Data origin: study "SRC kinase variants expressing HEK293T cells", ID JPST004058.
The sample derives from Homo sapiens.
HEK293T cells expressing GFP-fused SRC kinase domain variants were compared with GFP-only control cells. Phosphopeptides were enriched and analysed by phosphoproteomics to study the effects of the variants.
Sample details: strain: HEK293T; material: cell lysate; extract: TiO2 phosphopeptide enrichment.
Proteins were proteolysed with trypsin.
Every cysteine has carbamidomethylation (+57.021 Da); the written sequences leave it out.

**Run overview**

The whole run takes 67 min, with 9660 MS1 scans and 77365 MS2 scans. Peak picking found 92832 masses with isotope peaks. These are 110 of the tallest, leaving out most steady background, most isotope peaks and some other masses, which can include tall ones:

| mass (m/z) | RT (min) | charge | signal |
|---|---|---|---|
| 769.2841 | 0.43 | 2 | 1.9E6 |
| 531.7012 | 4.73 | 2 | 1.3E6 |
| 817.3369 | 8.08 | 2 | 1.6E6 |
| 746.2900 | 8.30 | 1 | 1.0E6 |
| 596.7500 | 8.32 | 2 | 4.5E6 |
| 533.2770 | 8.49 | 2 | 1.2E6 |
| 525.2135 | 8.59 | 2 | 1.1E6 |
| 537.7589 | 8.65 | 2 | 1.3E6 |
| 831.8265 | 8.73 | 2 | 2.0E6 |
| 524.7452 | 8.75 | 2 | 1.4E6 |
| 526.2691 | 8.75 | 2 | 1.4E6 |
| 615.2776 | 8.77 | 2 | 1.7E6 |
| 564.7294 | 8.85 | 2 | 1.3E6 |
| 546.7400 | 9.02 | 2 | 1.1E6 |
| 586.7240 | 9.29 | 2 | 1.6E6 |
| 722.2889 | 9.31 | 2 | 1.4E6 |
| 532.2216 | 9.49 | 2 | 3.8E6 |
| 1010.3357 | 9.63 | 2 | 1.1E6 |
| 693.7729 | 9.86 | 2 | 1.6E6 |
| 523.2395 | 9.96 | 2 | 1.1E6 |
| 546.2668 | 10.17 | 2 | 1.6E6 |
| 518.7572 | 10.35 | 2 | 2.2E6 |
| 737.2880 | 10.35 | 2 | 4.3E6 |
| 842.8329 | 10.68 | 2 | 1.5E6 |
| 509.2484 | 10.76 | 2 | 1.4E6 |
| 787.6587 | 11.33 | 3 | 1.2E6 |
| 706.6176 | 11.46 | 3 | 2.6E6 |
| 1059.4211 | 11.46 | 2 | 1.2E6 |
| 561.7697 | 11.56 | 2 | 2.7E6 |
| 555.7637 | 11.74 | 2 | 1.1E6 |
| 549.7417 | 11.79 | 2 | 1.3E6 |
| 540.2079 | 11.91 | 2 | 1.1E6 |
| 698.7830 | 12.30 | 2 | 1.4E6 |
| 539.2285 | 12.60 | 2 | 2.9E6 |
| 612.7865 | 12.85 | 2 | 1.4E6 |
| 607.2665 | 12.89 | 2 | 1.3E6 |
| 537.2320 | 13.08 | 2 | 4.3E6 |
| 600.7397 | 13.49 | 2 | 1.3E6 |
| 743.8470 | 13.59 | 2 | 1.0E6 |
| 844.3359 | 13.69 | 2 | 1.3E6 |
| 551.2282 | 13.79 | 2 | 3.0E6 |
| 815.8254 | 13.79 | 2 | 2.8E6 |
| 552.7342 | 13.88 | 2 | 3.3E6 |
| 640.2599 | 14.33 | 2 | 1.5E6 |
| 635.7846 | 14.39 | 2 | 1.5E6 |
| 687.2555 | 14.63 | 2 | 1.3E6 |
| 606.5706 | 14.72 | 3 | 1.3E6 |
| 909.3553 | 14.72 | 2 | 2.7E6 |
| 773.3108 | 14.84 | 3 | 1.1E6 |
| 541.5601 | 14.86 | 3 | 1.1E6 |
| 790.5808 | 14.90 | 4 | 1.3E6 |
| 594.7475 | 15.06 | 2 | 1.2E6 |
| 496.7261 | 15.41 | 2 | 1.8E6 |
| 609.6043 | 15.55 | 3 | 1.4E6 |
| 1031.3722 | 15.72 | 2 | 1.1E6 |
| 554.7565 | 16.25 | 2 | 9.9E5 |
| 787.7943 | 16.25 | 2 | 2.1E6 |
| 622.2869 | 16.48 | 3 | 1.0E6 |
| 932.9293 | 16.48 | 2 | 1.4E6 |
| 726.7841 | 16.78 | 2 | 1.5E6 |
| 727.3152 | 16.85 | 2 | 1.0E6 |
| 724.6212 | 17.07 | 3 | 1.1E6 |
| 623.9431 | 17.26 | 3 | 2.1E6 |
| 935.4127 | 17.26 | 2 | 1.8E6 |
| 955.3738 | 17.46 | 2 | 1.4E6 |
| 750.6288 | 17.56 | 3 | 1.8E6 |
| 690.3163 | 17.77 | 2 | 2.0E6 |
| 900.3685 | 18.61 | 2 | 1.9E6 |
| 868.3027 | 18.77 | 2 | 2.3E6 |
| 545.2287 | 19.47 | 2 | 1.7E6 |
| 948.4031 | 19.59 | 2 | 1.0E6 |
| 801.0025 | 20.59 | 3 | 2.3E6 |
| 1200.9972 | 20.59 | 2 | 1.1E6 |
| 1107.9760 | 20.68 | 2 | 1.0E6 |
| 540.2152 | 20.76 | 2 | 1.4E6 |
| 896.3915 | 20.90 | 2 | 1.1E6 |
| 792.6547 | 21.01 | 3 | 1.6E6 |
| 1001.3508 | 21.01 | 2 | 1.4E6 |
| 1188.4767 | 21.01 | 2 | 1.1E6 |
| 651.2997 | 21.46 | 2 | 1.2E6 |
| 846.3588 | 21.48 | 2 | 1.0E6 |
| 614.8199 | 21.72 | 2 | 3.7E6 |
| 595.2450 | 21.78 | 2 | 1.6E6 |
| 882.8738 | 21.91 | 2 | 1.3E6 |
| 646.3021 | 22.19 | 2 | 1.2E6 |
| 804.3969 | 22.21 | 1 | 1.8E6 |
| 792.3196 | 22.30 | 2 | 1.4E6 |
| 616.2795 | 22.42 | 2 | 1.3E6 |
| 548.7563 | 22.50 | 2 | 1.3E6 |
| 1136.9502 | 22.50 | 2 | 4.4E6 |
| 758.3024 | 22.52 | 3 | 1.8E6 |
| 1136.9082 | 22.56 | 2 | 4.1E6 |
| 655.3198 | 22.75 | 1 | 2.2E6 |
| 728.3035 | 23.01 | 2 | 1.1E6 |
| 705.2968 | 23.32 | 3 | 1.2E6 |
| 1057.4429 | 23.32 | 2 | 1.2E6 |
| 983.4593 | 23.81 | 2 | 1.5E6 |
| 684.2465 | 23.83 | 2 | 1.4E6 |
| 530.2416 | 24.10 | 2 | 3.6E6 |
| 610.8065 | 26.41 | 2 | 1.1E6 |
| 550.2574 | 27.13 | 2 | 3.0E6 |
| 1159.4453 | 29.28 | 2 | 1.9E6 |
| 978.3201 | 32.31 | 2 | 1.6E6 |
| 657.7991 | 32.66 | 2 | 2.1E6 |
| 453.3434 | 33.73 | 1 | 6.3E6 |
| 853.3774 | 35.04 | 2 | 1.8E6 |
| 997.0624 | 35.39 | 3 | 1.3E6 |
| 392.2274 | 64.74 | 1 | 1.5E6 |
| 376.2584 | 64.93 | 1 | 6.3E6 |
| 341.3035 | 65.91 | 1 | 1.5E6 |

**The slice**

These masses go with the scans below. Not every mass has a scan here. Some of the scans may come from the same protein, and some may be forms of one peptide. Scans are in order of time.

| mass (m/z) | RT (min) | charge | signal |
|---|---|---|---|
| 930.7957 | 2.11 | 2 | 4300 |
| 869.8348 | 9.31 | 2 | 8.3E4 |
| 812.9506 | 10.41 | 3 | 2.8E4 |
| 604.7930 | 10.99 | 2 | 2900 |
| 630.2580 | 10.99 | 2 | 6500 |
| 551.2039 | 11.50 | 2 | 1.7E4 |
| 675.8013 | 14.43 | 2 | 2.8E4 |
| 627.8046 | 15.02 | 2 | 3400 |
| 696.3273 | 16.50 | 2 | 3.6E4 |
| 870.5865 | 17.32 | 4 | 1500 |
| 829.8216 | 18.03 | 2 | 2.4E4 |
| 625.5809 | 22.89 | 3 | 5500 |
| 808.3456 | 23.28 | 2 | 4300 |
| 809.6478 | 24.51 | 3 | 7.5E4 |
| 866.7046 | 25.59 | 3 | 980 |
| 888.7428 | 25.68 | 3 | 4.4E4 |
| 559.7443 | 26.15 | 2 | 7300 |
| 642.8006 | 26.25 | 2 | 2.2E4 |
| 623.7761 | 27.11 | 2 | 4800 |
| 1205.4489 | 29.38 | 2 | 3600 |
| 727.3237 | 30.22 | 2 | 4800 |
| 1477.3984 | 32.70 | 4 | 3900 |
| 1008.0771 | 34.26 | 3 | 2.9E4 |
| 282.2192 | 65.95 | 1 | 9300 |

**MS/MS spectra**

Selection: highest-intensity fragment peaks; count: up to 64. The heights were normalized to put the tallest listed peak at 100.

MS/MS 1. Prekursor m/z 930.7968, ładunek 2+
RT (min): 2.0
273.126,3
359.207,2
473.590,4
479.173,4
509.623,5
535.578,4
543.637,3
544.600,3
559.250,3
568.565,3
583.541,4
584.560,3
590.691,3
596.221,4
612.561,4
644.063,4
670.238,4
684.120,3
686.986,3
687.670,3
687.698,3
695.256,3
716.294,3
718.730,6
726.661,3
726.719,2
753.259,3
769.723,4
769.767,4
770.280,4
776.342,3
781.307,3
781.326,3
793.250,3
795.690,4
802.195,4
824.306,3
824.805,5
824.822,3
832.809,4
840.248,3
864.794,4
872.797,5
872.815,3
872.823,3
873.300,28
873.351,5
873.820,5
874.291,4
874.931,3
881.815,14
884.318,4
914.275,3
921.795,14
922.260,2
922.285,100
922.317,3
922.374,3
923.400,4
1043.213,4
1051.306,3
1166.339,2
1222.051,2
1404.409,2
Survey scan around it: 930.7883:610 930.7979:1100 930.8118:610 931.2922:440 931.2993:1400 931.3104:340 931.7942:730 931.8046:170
Candidate: QRS[Phospho]DQDS[Phospho]DS[Phospho]DQPSR (prob. 40%)
Protein: RNA polymerase-associated protein CTR9 homolog (CTR9, Q6PD62), if the peptide is right
Peaks accounted for: 922.29 is precursor-NH3²⁺ | 921.80 is precursor-H2O²⁺ | 881.82 is precursor-H3PO4²⁺ | 884.32 is y7 | 687.67 is b10²⁺ | 1051.31 is y8 | 793.25 is b6-NH3 | 695.26 is b5 | 1404.41 is b11-H3PO4 | 1166.34 is y9 | 359.21 is y3

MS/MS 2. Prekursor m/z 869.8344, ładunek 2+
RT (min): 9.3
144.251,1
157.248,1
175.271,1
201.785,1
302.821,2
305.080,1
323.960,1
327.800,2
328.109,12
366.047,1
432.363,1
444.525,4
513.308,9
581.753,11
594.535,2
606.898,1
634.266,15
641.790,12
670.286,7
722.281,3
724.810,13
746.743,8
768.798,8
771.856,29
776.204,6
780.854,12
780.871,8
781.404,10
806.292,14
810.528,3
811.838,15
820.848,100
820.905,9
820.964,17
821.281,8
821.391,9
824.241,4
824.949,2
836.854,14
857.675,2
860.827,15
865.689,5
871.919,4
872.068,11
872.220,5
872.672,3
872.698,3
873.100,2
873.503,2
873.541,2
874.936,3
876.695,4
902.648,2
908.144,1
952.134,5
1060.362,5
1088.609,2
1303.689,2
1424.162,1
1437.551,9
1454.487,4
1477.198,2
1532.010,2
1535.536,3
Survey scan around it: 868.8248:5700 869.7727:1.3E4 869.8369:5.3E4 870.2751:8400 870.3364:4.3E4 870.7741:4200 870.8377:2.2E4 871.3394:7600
Candidate: no peptide assigned

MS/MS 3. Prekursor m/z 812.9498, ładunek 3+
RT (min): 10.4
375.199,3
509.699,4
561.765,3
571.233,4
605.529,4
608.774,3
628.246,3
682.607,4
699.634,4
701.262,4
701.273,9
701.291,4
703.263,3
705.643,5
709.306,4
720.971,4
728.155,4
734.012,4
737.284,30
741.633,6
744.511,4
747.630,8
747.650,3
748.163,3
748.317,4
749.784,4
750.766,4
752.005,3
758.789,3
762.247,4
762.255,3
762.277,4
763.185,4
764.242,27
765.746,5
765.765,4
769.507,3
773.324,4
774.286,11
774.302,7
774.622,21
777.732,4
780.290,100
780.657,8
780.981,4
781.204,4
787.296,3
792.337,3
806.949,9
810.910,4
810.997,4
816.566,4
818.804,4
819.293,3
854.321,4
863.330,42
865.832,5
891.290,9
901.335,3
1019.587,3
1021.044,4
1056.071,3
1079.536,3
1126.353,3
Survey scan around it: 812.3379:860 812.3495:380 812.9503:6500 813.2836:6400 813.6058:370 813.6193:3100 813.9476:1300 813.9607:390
Candidate: unassigned

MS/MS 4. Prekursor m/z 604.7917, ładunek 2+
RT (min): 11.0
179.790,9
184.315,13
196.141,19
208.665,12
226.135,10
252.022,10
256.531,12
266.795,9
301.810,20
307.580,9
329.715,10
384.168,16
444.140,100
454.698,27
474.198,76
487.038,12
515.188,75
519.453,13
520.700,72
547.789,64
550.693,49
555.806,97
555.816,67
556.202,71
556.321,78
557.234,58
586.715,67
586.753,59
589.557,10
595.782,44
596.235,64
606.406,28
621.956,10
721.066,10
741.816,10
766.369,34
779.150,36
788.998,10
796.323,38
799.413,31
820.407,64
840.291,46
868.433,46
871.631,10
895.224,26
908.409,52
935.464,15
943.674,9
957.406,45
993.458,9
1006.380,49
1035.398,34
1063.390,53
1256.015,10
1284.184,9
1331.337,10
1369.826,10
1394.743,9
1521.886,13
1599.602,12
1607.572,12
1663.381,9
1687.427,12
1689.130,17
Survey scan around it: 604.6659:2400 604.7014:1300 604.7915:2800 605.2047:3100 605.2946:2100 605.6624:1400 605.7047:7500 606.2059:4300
Candidate: LCEAFDAQVR (prob. 30%)
Protein: ATP-binding cassette sub-family C member 8 (ABCC8, Q09428), if the peptide is right
Peaks accounted for: 474.20 is b4 | 595.78 is precursor-H2O²⁺ | 935.46 is y8

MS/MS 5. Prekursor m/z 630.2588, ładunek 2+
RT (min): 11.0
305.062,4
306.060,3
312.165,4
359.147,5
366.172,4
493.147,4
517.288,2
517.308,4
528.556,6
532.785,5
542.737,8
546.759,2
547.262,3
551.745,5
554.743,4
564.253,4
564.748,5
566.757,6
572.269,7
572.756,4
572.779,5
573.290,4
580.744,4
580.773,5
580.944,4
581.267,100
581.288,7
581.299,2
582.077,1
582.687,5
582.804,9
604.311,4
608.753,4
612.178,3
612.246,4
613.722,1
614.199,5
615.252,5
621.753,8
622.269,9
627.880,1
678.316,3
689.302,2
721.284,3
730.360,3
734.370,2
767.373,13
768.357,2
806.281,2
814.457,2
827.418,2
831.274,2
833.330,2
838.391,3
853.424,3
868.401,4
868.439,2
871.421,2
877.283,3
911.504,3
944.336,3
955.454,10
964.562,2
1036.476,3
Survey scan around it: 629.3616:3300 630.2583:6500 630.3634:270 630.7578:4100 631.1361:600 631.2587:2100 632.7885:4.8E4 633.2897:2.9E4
Candidate: S[Phospho]HSTYSSTPGR (prob. 99%)
Protein: Nucleosome-remodeling factor subunit BPTF (BPTF, Q12830)
Peaks accounted for: 581.27 is precursor-H3PO4²⁺ | 767.37 is y7 | 955.45 is y9 | 621.75 is precursor-NH3²⁺ | 305.06 is b2 | 312.17 is y3-NH3 | 604.31 is y6 | 493.15 is b4 | 547.26 is y10²⁺ 13C | 546.76 is y10²⁺

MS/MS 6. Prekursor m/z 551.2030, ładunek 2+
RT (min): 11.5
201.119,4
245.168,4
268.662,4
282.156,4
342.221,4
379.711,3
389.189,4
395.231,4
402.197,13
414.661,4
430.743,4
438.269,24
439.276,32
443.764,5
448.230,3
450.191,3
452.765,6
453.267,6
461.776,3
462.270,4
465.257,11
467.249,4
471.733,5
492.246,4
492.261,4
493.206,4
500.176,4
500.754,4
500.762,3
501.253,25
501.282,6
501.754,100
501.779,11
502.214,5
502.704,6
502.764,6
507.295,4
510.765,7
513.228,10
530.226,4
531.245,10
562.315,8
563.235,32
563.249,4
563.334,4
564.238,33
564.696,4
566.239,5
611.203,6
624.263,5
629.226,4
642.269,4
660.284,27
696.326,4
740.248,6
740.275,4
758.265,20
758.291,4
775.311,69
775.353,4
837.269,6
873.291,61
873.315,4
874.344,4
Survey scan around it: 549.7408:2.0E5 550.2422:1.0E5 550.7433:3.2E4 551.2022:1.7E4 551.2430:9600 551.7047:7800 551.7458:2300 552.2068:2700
Candidate: DLDEEGS[Phospho]EK (prob. 99%)
Protein: 17S U2 SnRNP complex component HTATSF1 (HTATSF1, O43719)
Peaks accounted for: 775.31 is y7-H3PO4 | 873.29 is y7 | 660.28 is y6-H3PO4 | 758.27 is y6 | 402.20 is y4-H3PO4 | 531.25 is y5-H3PO4 | 611.20 is y5-H2O | 740.25 is y6-H2O | 502.21 is precursor-H3PO4²⁺ | 500.18 is y4 | 629.23 is y5

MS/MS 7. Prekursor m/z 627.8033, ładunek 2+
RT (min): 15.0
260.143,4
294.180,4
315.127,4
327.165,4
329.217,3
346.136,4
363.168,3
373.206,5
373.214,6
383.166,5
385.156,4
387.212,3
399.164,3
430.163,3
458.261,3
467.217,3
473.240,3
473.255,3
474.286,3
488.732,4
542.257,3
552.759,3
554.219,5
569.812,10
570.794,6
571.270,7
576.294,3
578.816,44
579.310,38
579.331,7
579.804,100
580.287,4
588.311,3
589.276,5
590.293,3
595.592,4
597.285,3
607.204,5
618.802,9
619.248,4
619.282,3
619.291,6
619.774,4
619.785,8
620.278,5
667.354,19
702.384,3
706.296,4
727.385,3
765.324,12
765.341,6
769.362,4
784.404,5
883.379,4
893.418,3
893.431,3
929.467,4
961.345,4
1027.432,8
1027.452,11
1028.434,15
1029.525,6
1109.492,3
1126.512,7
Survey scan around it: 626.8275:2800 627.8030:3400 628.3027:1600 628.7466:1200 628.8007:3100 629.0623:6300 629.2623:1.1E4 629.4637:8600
Candidate: KVSGTLDT[Phospho]PEK (prob. 80%) or KVSGT[Phospho]LDTPEK (prob. 15%)
The site of the modification is ambiguous.
Protein: MKI67 FHA domain-interacting nucleolar phosphoprotein (NIFK, Q9BYG3)
Peaks accounted for (first sequence): 578.82 is precursor-H3PO4²⁺ | 618.80 is precursor-H2O²⁺ | 1027.43 is y9 | 571.27 is y5-H3PO4 | 1126.51 is y10 | 619.29 is precursor-NH3²⁺ | 554.22 is y4 | 373.21 is y3 | 929.47 is y9-H3PO4 | 883.38 is y7 | 1109.49 is y10-NH3

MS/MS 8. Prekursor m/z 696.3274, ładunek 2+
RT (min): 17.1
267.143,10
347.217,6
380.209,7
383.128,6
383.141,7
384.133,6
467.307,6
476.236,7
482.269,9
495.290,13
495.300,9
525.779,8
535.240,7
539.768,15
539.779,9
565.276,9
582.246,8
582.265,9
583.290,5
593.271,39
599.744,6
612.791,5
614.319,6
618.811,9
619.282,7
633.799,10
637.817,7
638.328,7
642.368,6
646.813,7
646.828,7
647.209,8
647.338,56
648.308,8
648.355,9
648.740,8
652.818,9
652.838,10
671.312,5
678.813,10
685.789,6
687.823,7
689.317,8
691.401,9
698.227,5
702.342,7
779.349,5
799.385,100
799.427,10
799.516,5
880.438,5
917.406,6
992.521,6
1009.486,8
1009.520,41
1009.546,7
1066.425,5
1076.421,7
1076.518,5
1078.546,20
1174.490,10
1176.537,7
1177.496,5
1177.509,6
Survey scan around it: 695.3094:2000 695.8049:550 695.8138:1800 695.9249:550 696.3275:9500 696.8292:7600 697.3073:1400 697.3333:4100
Candidate: SKS[Phospho]PLPPEEEAK (prob. 98%)
Protein: Heterogeneous nuclear ribonucleoprotein U-like protein 2 (HNRNPUL2, Q1KMD3)
Peaks accounted for: 799.39 is y7 | 647.34 is precursor-H3PO4²⁺ | 1009.52 is y9 | 593.27 is b5 | 1078.55 is y10-H3PO4 | 495.29 is b5-H3PO4 | 1174.49 is b10 | 539.78 is y10-H3PO4²⁺ | 652.82 is y11²⁺ | 565.28 is a5 | 582.25 is int(PPEEE) | 1176.54 is y10 | 476.24 is y4 | 687.82 is precursor-NH3²⁺ | 702.34 is y6 | 383.13 is b3 | 1076.52 is b10-H3PO4

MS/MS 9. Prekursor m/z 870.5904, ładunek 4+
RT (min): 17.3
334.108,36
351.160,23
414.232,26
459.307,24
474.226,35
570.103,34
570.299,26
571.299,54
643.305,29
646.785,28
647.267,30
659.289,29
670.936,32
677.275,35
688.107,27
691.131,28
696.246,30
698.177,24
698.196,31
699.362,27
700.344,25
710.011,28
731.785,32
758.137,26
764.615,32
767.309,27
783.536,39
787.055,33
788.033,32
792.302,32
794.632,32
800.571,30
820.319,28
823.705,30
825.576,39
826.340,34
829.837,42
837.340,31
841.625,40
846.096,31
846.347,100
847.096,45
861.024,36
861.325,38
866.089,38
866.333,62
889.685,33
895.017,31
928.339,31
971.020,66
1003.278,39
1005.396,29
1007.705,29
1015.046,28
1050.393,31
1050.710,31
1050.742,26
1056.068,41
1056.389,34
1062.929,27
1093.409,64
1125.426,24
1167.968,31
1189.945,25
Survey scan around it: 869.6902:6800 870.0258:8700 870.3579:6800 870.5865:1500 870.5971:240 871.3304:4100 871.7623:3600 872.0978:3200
Candidate: ALEQQEAESDSS[Phospho]DTEEKDDDDDDEEDVGKR (prob. 35%) or ALEQQEAESDS[Phospho]SDTEEKDDDDDDEEDVGKR (prob. 30%) or ALEQQEAES[Phospho]DSSDTEEKDDDDDDEEDVGKR (prob. 20%)
The site of the modification is ambiguous.
Protein: Protein MAK16 homolog (MAK16, Q9BXY0)
Peaks accounted for (first sequence): 846.35 is precursor-H3PO4⁴⁺ 13C | 866.33 is precursor-NH3⁴⁺ | 1056.07 is y27³⁺ | 866.09 is precursor-H2O⁴⁺ | 474.23 is y8²⁺ | 764.62 is y19³⁺ | 792.30 is y27⁴⁺ | 846.10 is precursor-H3PO4⁴⁺ | 1005.40 is y17²⁺ | 1062.93 is y18²⁺ | 570.30 is b5 | 1189.95 is y20²⁺ | 459.31 is y4

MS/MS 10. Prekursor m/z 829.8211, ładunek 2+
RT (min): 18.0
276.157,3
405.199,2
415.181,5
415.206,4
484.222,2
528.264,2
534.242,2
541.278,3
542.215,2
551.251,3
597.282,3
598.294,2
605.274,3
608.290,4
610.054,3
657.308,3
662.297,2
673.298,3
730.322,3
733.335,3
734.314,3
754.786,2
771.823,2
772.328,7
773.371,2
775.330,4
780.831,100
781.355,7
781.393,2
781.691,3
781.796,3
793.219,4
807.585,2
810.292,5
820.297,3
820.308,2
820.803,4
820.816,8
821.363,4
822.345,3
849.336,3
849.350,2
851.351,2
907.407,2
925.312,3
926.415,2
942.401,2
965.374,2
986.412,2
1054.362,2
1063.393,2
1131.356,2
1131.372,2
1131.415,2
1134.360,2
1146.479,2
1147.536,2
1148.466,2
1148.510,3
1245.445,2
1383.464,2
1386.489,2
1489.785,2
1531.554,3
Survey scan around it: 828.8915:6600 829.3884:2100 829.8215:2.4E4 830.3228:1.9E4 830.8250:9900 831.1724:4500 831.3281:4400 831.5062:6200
Candidate: HDGRESFES[Phospho]EEEK (prob. 70%) or HDGRES[Phospho]FESEEEK (prob. 20%)
The site of the modification is ambiguous.
Protein: Zinc finger CCHC domain-containing protein 2 (ZCCHC2, Q9C0B9)
Peaks accounted for (first sequence): 780.83 is precursor-H3PO4²⁺ | 820.82 is precursor-H2O²⁺ | 415.18 is b7²⁺ | 276.16 is y2 | 534.24 is y4 | 405.20 is y3

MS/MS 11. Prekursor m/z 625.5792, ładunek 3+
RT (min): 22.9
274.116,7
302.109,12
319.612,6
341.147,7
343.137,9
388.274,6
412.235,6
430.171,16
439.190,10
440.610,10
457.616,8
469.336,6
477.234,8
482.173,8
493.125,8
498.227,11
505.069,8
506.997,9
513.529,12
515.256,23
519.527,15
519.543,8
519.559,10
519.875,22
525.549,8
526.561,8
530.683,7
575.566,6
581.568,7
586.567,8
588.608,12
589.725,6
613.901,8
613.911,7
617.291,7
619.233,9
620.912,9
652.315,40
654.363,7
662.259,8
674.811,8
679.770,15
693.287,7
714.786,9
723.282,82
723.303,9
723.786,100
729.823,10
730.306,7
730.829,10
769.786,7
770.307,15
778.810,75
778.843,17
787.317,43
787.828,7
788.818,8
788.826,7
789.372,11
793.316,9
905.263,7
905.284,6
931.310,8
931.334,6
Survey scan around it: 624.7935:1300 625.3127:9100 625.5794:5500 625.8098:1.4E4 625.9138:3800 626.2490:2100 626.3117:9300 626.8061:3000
Candidate: DWQSYY[Phospho]YHHPQDR (prob. 60%) or DWQSY[Phospho]YYHHPQDR (prob. 25%) or DWQSYYY[Phospho]HHPQDR (prob. 15%)
The site of the modification is ambiguous.
Protein: Heterogeneous nuclear ribonucleoprotein U-like protein 2 (HNRNPUL2, Q1KMD3)
Peaks accounted for (first sequence): 723.79 is y10²⁺ 13C | 723.28 is y10²⁺ | 787.32 is y11²⁺ | 652.32 is y5 | 515.26 is y4 | 430.17 is b3 | 679.77 is y9²⁺ | 302.11 is b2 | 789.37 is y6 | 498.23 is y4-NH3 | 662.26 is b5-H2O | 341.15 is int(PQD) | 274.12 is a2 | 905.28 is b6-H2O | 589.73 is y8-NH3²⁺

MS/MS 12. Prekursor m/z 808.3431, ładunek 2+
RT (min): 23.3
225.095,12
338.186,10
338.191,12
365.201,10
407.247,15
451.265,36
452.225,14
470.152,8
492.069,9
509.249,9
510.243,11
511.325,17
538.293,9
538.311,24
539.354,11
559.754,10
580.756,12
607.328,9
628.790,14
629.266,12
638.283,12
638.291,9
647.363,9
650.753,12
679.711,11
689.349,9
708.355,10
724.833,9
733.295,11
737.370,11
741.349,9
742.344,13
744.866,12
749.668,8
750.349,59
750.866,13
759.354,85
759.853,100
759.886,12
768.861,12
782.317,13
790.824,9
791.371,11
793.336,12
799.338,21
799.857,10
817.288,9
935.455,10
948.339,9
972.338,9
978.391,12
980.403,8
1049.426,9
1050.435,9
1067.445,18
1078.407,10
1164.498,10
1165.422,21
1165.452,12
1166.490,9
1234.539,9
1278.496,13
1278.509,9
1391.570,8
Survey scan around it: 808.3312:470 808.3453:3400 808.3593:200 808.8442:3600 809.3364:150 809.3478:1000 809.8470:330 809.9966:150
Candidate: SHLLSSS[Phospho]DAEGNYR (prob. 60%) or SHLLSS[Phospho]SDAEGNYR (prob. 40%)
The site of the modification is ambiguous.
Protein: Nucleosome-remodeling factor subunit BPTF (BPTF, Q12830)
Peaks accounted for (first sequence): 759.85 is precursor-H3PO4²⁺ 13C | 759.35 is precursor-H3PO4²⁺ | 451.27 is b4 | 799.34 is precursor-H2O²⁺ | 1165.42 is y10 | 1067.45 is y10-H3PO4 | 452.23 is y3 | 1278.50 is b12 | 225.10 is b2 | 978.39 is b9 | 338.19 is b3 | 509.25 is y4 | 638.29 is y5 | 538.29 is b5 | 607.33 is b6-H2O | 980.40 is y9-H3PO4 | 1391.57 is y12

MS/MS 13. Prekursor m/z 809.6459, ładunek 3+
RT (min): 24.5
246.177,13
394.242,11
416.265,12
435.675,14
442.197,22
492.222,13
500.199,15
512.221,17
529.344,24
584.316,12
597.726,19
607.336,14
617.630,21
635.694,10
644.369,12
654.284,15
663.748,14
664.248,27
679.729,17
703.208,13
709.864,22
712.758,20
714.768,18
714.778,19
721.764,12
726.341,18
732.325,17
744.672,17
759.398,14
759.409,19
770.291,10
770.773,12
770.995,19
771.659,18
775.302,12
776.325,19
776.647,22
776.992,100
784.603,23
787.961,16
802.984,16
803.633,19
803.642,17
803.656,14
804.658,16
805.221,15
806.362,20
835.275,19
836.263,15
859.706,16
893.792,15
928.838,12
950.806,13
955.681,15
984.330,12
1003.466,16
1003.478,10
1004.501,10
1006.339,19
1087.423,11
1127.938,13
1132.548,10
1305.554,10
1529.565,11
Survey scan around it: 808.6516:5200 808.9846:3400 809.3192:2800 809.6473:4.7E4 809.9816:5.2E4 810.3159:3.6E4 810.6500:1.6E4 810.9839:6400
Candidate: RKTSS[Phospho]DDES[Phospho]EEDEDDLLQR (prob. 25%) or RKTS[Phospho]SDDES[Phospho]EEDEDDLLQR (prob. 20%) or RKTS[Phospho]S[Phospho]DDESEEDEDDLLQR (prob. 15%) or RKT[Phospho]S[Phospho]SDDESEEDEDDLLQR (prob. 10%)
The site of the modification is ambiguous.
Protein: U3 small nucleolar RNA-associated protein 18 homolog (UTP18, Q9Y5J1), if the peptide is right
Peaks accounted for (first sequence): 776.99 is precursor-H3PO4³⁺ | 529.34 is y4 | 714.78 is y11²⁺ | 1006.34 is b16²⁺ | 803.64 is precursor-H2O³⁺ | 1003.47 is y8 | 500.20 is b8²⁺ | 435.68 is b7²⁺ | 759.40 is y6 | 663.75 is b11-H3PO4²⁺ | 928.84 is y15-H3PO4²⁺ | 644.37 is y5 | 416.27 is y3 | 770.29 is y12-H2O²⁺

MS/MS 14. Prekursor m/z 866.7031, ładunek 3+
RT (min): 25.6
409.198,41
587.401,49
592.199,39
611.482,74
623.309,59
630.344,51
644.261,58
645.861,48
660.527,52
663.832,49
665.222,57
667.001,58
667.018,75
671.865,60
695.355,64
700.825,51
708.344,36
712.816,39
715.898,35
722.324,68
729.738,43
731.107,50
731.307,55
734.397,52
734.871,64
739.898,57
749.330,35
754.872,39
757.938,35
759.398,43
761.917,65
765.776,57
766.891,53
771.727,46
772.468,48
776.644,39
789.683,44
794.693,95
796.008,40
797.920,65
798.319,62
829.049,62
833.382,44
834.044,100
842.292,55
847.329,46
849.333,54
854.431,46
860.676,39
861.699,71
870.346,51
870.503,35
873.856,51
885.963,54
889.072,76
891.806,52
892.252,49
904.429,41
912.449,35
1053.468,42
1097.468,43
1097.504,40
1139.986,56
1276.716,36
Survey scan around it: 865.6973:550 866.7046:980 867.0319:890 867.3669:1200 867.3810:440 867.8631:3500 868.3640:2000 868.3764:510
Candidate: FGDSS[Phospho]DSDNGFSSTGSTPAKPTVEK (prob. 15%) or FGDSSDS[Phospho]DNGFSSTGSTPAKPTVEK (prob. 10%) or FGDS[Phospho]SDSDNGFSSTGSTPAKPTVEK (prob. 10%) or FGDSSDSDNGFSSTGST[Phospho]PAKPTVEK (prob. 5%)
The site of the modification is ambiguous.
Protein: m7GpppN-mRNA hydrolase (DCP2, Q8IU60), if the peptide is right
Peaks accounted for (first sequence): 834.04 is precursor-H3PO4³⁺ | 695.36 is y14²⁺ | 1139.99 is y22²⁺ | 772.47 is y7 | 854.43 is y17²⁺

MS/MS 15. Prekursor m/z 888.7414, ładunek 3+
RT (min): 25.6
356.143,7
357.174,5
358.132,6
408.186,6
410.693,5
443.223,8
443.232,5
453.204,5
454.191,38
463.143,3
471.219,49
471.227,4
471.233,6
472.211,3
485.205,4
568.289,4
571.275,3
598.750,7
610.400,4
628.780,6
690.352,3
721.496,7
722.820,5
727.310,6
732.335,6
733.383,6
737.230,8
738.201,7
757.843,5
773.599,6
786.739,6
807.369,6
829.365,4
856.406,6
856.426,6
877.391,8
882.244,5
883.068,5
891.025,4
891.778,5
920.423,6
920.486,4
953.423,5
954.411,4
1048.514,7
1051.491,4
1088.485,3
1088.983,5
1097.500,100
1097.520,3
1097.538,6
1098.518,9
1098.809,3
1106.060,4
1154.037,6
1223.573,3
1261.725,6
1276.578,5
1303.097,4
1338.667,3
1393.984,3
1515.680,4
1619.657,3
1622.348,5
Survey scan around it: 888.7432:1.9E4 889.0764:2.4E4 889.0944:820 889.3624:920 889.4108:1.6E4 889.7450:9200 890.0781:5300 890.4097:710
Candidate: AGDNIPEEQPVASTPTTVS[Phospho]DGENKK (prob. 45%) or AGDNIPEEQPVASTPTT[Phospho]VSDGENKK (prob. 15%) or AGDNIPEEQPVAST[Phospho]PTTVSDGENKK (prob. 15%) or AGDNIPEEQPVASTPT[Phospho]TVSDGENKK (prob. 5%)
The site of the modification is ambiguous.
Protein: Thioredoxin-related transmembrane protein 2 (TMX2, Q9Y320)
Peaks accounted for (first sequence): 1097.50 is y20²⁺ | 471.22 is b5 | 454.19 is b5-NH3 | 443.22 is a5 | 356.14 is int(PEE) | 1048.51 is y20-H3PO4²⁺ | 358.13 is b4 | 1154.04 is y21²⁺ | 807.37 is y15²⁺ | 757.84 is y14²⁺ | 883.07 is precursor-NH3³⁺ | 1088.98 is y20-NH3²⁺ | 453.20 is b5-H2O | 357.17 is int(ASTP) | 954.41 is b9 | 1088.49 is y20-H2O²⁺ | 690.35 is y6

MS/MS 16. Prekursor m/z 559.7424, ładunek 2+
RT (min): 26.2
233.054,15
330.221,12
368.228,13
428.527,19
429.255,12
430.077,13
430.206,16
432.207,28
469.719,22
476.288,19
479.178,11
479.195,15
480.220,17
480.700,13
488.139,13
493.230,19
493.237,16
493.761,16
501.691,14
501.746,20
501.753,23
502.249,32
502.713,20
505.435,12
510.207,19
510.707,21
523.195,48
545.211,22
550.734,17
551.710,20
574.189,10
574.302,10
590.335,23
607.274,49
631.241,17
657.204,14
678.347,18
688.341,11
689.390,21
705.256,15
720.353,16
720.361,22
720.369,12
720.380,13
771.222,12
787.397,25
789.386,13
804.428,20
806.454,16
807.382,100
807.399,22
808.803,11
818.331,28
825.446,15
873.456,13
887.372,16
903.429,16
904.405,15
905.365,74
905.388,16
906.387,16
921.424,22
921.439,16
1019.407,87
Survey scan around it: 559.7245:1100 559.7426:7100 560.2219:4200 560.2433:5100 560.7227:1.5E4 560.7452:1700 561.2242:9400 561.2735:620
Candidate: VNSIKFDS[Phospho]E (prob. 99%)
Protein: Nucleolar and coiled-body phosphoprotein 1 (NOLC1, Q14978)
Peaks accounted for: 807.38 is y7-H3PO4 | 1019.41 is y8 | 905.37 is y7 | 607.27 is y5-H3PO4 | 818.33 is y6 | 787.40 is b7-NH3 | 689.39 is b6 | 510.71 is y8²⁺ 13C | 804.43 is b7 | 476.29 is int(SIKF) | 510.21 is y8²⁺ | 550.73 is precursor-H2O²⁺ | 887.37 is y7-H2O | 720.35 is y6-H3PO4 | 921.44 is y8-H3PO4 | 705.26 is y5 | 501.69 is y8-NH3²⁺ | 873.46 is b8-H3PO4 | 430.08 is y3 | 479.18 is y4-H3PO4

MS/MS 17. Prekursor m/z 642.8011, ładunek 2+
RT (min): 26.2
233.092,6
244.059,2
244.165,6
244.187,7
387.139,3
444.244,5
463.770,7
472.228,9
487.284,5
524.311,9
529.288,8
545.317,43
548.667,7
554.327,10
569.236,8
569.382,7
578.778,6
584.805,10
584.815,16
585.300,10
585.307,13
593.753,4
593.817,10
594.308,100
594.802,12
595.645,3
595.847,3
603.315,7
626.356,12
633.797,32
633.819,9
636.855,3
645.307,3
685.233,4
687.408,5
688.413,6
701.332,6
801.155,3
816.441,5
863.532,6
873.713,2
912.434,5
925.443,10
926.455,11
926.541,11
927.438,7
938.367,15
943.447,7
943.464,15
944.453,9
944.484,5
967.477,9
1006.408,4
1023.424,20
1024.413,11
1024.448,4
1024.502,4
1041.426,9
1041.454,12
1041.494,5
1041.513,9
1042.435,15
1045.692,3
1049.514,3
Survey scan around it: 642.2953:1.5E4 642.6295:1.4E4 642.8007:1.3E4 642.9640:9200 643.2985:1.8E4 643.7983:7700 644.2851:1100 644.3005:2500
Candidate: EMGS[Phospho]LSIKDPK (prob. 90%) or EMGSLS[Phospho]IKDPK (prob. 10%)
The site of the modification is ambiguous.
Protein: Serine/threonine-protein kinase 10 (STK10, O94804)
Peaks accounted for (first sequence): 633.80 is precursor-H2O²⁺ | 1023.42 is b9-H2O | 943.46 is b9-H3PO4 | 926.54 is y9-H3PO4 | 1024.41 is b9-NH3 | 593.82 is precursor-H3PO4²⁺ | 472.23 is b9-H3PO4²⁺ | 967.48 is y8 | 1041.43 is b9 | 529.29 is y10-H3PO4²⁺ | 463.77 is y9-H3PO4²⁺ | 233.09 is a2 | 244.17 is y2 | 487.28 is y4 | 687.41 is y6 | 444.24 is int(SIKD) | 685.23 is b6 | 1024.50 is y9 | 387.14 is b4-H3PO4

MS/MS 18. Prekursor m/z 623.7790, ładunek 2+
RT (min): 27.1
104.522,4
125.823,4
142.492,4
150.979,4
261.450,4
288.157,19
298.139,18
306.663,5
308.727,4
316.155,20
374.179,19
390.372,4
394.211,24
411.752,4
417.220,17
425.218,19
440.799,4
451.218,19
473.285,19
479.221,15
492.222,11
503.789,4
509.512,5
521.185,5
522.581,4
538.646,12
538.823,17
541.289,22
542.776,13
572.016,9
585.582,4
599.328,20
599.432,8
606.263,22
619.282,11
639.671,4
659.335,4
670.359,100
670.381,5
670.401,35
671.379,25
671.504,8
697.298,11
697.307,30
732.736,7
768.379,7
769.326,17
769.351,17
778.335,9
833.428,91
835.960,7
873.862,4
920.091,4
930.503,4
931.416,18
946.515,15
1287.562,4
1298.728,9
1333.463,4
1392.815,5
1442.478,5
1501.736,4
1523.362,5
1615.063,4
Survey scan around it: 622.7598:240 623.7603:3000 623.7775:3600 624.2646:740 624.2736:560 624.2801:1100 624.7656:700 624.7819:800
Candidate: DSLYAS[Phospho]GANLR (prob. 99%)
Protein: Adhesion G protein-coupled receptor L1 (ADGRL1, O94910)
Peaks accounted for: 697.31 is y6 | 316.16 is b3 | 599.33 is y6-H3PO4 | 473.29 is y4 | 288.16 is a3 | 931.42 is y8 | 417.22 is y8-H3PO4²⁺ | 946.52 is y9-H3PO4 | 479.22 is b4 | 619.28 is b6-H3PO4

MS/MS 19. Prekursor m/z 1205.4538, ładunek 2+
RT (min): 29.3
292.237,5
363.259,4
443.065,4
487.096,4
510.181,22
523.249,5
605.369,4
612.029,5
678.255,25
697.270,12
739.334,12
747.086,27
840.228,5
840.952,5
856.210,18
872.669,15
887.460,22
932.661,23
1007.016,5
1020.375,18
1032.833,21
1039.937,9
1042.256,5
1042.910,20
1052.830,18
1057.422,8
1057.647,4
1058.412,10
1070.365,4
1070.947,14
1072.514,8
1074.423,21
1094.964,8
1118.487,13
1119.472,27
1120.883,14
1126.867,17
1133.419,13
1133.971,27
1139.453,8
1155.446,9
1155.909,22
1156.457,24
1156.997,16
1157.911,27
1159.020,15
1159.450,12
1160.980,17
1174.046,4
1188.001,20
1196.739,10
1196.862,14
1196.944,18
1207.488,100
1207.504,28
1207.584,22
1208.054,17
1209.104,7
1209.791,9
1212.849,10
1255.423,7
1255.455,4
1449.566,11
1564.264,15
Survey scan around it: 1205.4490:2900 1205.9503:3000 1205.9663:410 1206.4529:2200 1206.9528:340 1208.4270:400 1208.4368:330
Candidate: GSDYSWSY[Phospho]QTPPSS[Phospho]PSSSSSR (prob. 35%) or GSDYSWSY[Phospho]QTPPSSPS[Phospho]SSSSR (prob. 15%) or GSDYSWSYQT[Phospho]PPSS[Phospho]PSSSSSR (prob. 10%) or GSDYSWSY[Phospho]QTPPS[Phospho]SPSSSSSR (prob. 5%)
The site of the modification is ambiguous.
Protein: Protein MTSS 2 (MTSS2, Q765P7), if the peptide is right
Peaks accounted for (first sequence): 678.26 is b6-H2O | 1156.46 is precursor-H3PO4²⁺ | 510.18 is b5 | 1133.42 is y19²⁺ | 1058.41 is y10 | 1255.42 is b10 | 523.25 is y5

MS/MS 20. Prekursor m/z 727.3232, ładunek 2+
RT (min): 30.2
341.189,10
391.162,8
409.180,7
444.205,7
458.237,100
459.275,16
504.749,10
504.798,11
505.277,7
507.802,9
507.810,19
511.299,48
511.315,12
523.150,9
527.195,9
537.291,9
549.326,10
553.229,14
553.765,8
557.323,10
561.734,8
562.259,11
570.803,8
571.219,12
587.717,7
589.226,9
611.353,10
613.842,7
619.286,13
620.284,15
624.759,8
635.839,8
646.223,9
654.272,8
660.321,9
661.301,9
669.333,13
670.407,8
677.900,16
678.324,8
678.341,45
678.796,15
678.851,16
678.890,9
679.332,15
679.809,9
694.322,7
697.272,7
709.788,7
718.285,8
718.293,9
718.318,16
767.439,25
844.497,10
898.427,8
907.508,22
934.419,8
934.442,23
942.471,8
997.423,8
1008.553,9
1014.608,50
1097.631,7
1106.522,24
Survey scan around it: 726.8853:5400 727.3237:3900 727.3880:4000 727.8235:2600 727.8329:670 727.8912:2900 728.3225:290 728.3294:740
Candidate: SEMTAS[Phospho]PLVGPER (prob. 99%)
Protein: Serine/threonine-protein kinase MARK1 (MARK1, Q9P0L2)
Peaks accounted for: 458.24 is y4 | 678.34 is precursor-H3PO4²⁺ | 767.44 is y7 | 1106.52 is y10 | 934.44 is y8 | 907.51 is y9-H3PO4 | 718.32 is precursor-H2O²⁺ | 619.29 is y11²⁺ | 589.23 is b6-H3PO4 | 1008.55 is y10-H3PO4 | 898.43 is b9-H3PO4 | 553.77 is y10²⁺

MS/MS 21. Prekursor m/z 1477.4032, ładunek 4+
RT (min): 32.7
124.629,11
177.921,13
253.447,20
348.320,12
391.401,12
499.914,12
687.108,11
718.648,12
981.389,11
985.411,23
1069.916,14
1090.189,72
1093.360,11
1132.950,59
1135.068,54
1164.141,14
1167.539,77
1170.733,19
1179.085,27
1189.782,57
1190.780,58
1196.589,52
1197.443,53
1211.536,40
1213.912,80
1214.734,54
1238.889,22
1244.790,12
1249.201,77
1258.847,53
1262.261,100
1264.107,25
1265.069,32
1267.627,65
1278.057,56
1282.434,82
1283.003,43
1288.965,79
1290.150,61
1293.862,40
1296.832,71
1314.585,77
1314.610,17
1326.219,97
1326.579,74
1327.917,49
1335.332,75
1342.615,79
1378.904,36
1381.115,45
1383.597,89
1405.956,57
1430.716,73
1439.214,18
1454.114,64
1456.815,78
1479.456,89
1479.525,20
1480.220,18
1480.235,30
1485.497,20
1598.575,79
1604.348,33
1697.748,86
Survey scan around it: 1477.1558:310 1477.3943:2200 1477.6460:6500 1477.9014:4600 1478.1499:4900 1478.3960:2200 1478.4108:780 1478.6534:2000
Candidate: unidentified

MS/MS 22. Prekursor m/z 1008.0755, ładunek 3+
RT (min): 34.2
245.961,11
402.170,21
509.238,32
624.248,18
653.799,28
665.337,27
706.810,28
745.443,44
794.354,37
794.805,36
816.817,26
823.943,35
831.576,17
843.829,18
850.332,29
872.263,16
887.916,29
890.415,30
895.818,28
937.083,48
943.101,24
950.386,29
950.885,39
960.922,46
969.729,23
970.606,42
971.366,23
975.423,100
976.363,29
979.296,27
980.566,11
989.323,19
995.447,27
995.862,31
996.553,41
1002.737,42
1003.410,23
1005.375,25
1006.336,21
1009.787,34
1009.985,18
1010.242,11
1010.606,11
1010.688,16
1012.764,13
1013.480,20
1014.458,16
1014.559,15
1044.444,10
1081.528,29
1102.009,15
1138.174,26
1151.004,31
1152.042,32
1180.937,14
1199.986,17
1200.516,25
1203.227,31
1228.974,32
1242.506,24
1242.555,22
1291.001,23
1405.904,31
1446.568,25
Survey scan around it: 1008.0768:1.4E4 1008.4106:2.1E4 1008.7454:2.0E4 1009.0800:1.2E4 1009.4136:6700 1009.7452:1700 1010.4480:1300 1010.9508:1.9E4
Candidate: none found

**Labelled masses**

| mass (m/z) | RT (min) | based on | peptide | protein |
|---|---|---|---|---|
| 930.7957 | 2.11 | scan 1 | QRS[Phospho]DQDS[Phospho]DS[Phospho]DQPSR (only a guess) | CTR9, if the peptide is right |
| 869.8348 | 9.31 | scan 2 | not assigned | - |
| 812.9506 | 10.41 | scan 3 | not assigned | - |
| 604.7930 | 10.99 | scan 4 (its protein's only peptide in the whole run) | LCEAFDAQVR (only a guess) | ABCC8, if the peptide is right (rests on one peptide) |
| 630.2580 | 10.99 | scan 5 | S[Phospho]HSTYSSTPGR | BPTF |
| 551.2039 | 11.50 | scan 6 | DLDEEGS[Phospho]EK | HTATSF1 |
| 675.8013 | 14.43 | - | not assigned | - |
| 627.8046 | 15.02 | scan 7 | KVSGTLDT[Phospho]PEK (site uncertain) | NIFK |
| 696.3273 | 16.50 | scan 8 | SKS[Phospho]PLPPEEEAK | HNRNPUL2 |
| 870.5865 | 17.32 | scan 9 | ALEQQEAESDSS[Phospho]DTEEKDDDDDDEEDVGKR (site uncertain) | MAK16 |
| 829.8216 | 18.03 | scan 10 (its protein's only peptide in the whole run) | HDGRESFES[Phospho]EEEK (site uncertain) | ZCCHC2 (rests on one peptide) |
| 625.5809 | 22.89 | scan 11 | DWQSYY[Phospho]YHHPQDR (site uncertain) | HNRNPUL2 |
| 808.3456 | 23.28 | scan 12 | SHLLSSS[Phospho]DAEGNYR (site uncertain) | BPTF |
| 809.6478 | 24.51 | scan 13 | RKTSS[Phospho]DDES[Phospho]EEDEDDLLQR (only a guess) | UTP18, if the peptide is right |
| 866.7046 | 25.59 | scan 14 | FGDSS[Phospho]DSDNGFSSTGSTPAKPTVEK (only a guess) | DCP2, if the peptide is right |
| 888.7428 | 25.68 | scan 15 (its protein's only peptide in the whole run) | AGDNIPEEQPVASTPTTVS[Phospho]DGENKK (site uncertain) | TMX2 (rests on one peptide) |
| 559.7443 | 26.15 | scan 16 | VNSIKFDS[Phospho]E | NOLC1 |
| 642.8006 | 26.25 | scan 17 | EMGS[Phospho]LSIKDPK (site uncertain) | STK10 |
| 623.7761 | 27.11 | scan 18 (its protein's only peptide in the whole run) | DSLYAS[Phospho]GANLR | ADGRL1 (rests on one peptide) |
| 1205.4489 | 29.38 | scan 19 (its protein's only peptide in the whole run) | GSDYSWSY[Phospho]QTPPSS[Phospho]PSSSSSR (only a guess) | MTSS2, if the peptide is right (rests on one peptide) |
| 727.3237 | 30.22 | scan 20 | SEMTAS[Phospho]PLVGPER | MARK1 |
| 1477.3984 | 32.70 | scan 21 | not assigned | - |
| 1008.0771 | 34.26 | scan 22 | not assigned | - |
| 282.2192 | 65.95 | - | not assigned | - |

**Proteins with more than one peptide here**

- Scans 5 and 12: 2 peptides of Nucleosome-remodeling factor subunit BPTF (BPTF, Q12830). These scans cover residues 196-206 and 1611-1624 of its 3046 residues.
- Scans 8 and 11: 2 peptides of Heterogeneous nuclear ribonucleoprotein U-like protein 2 (HNRNPUL2, Q1KMD3). These scans cover residues 226-237 and 721-733 of its 747 residues.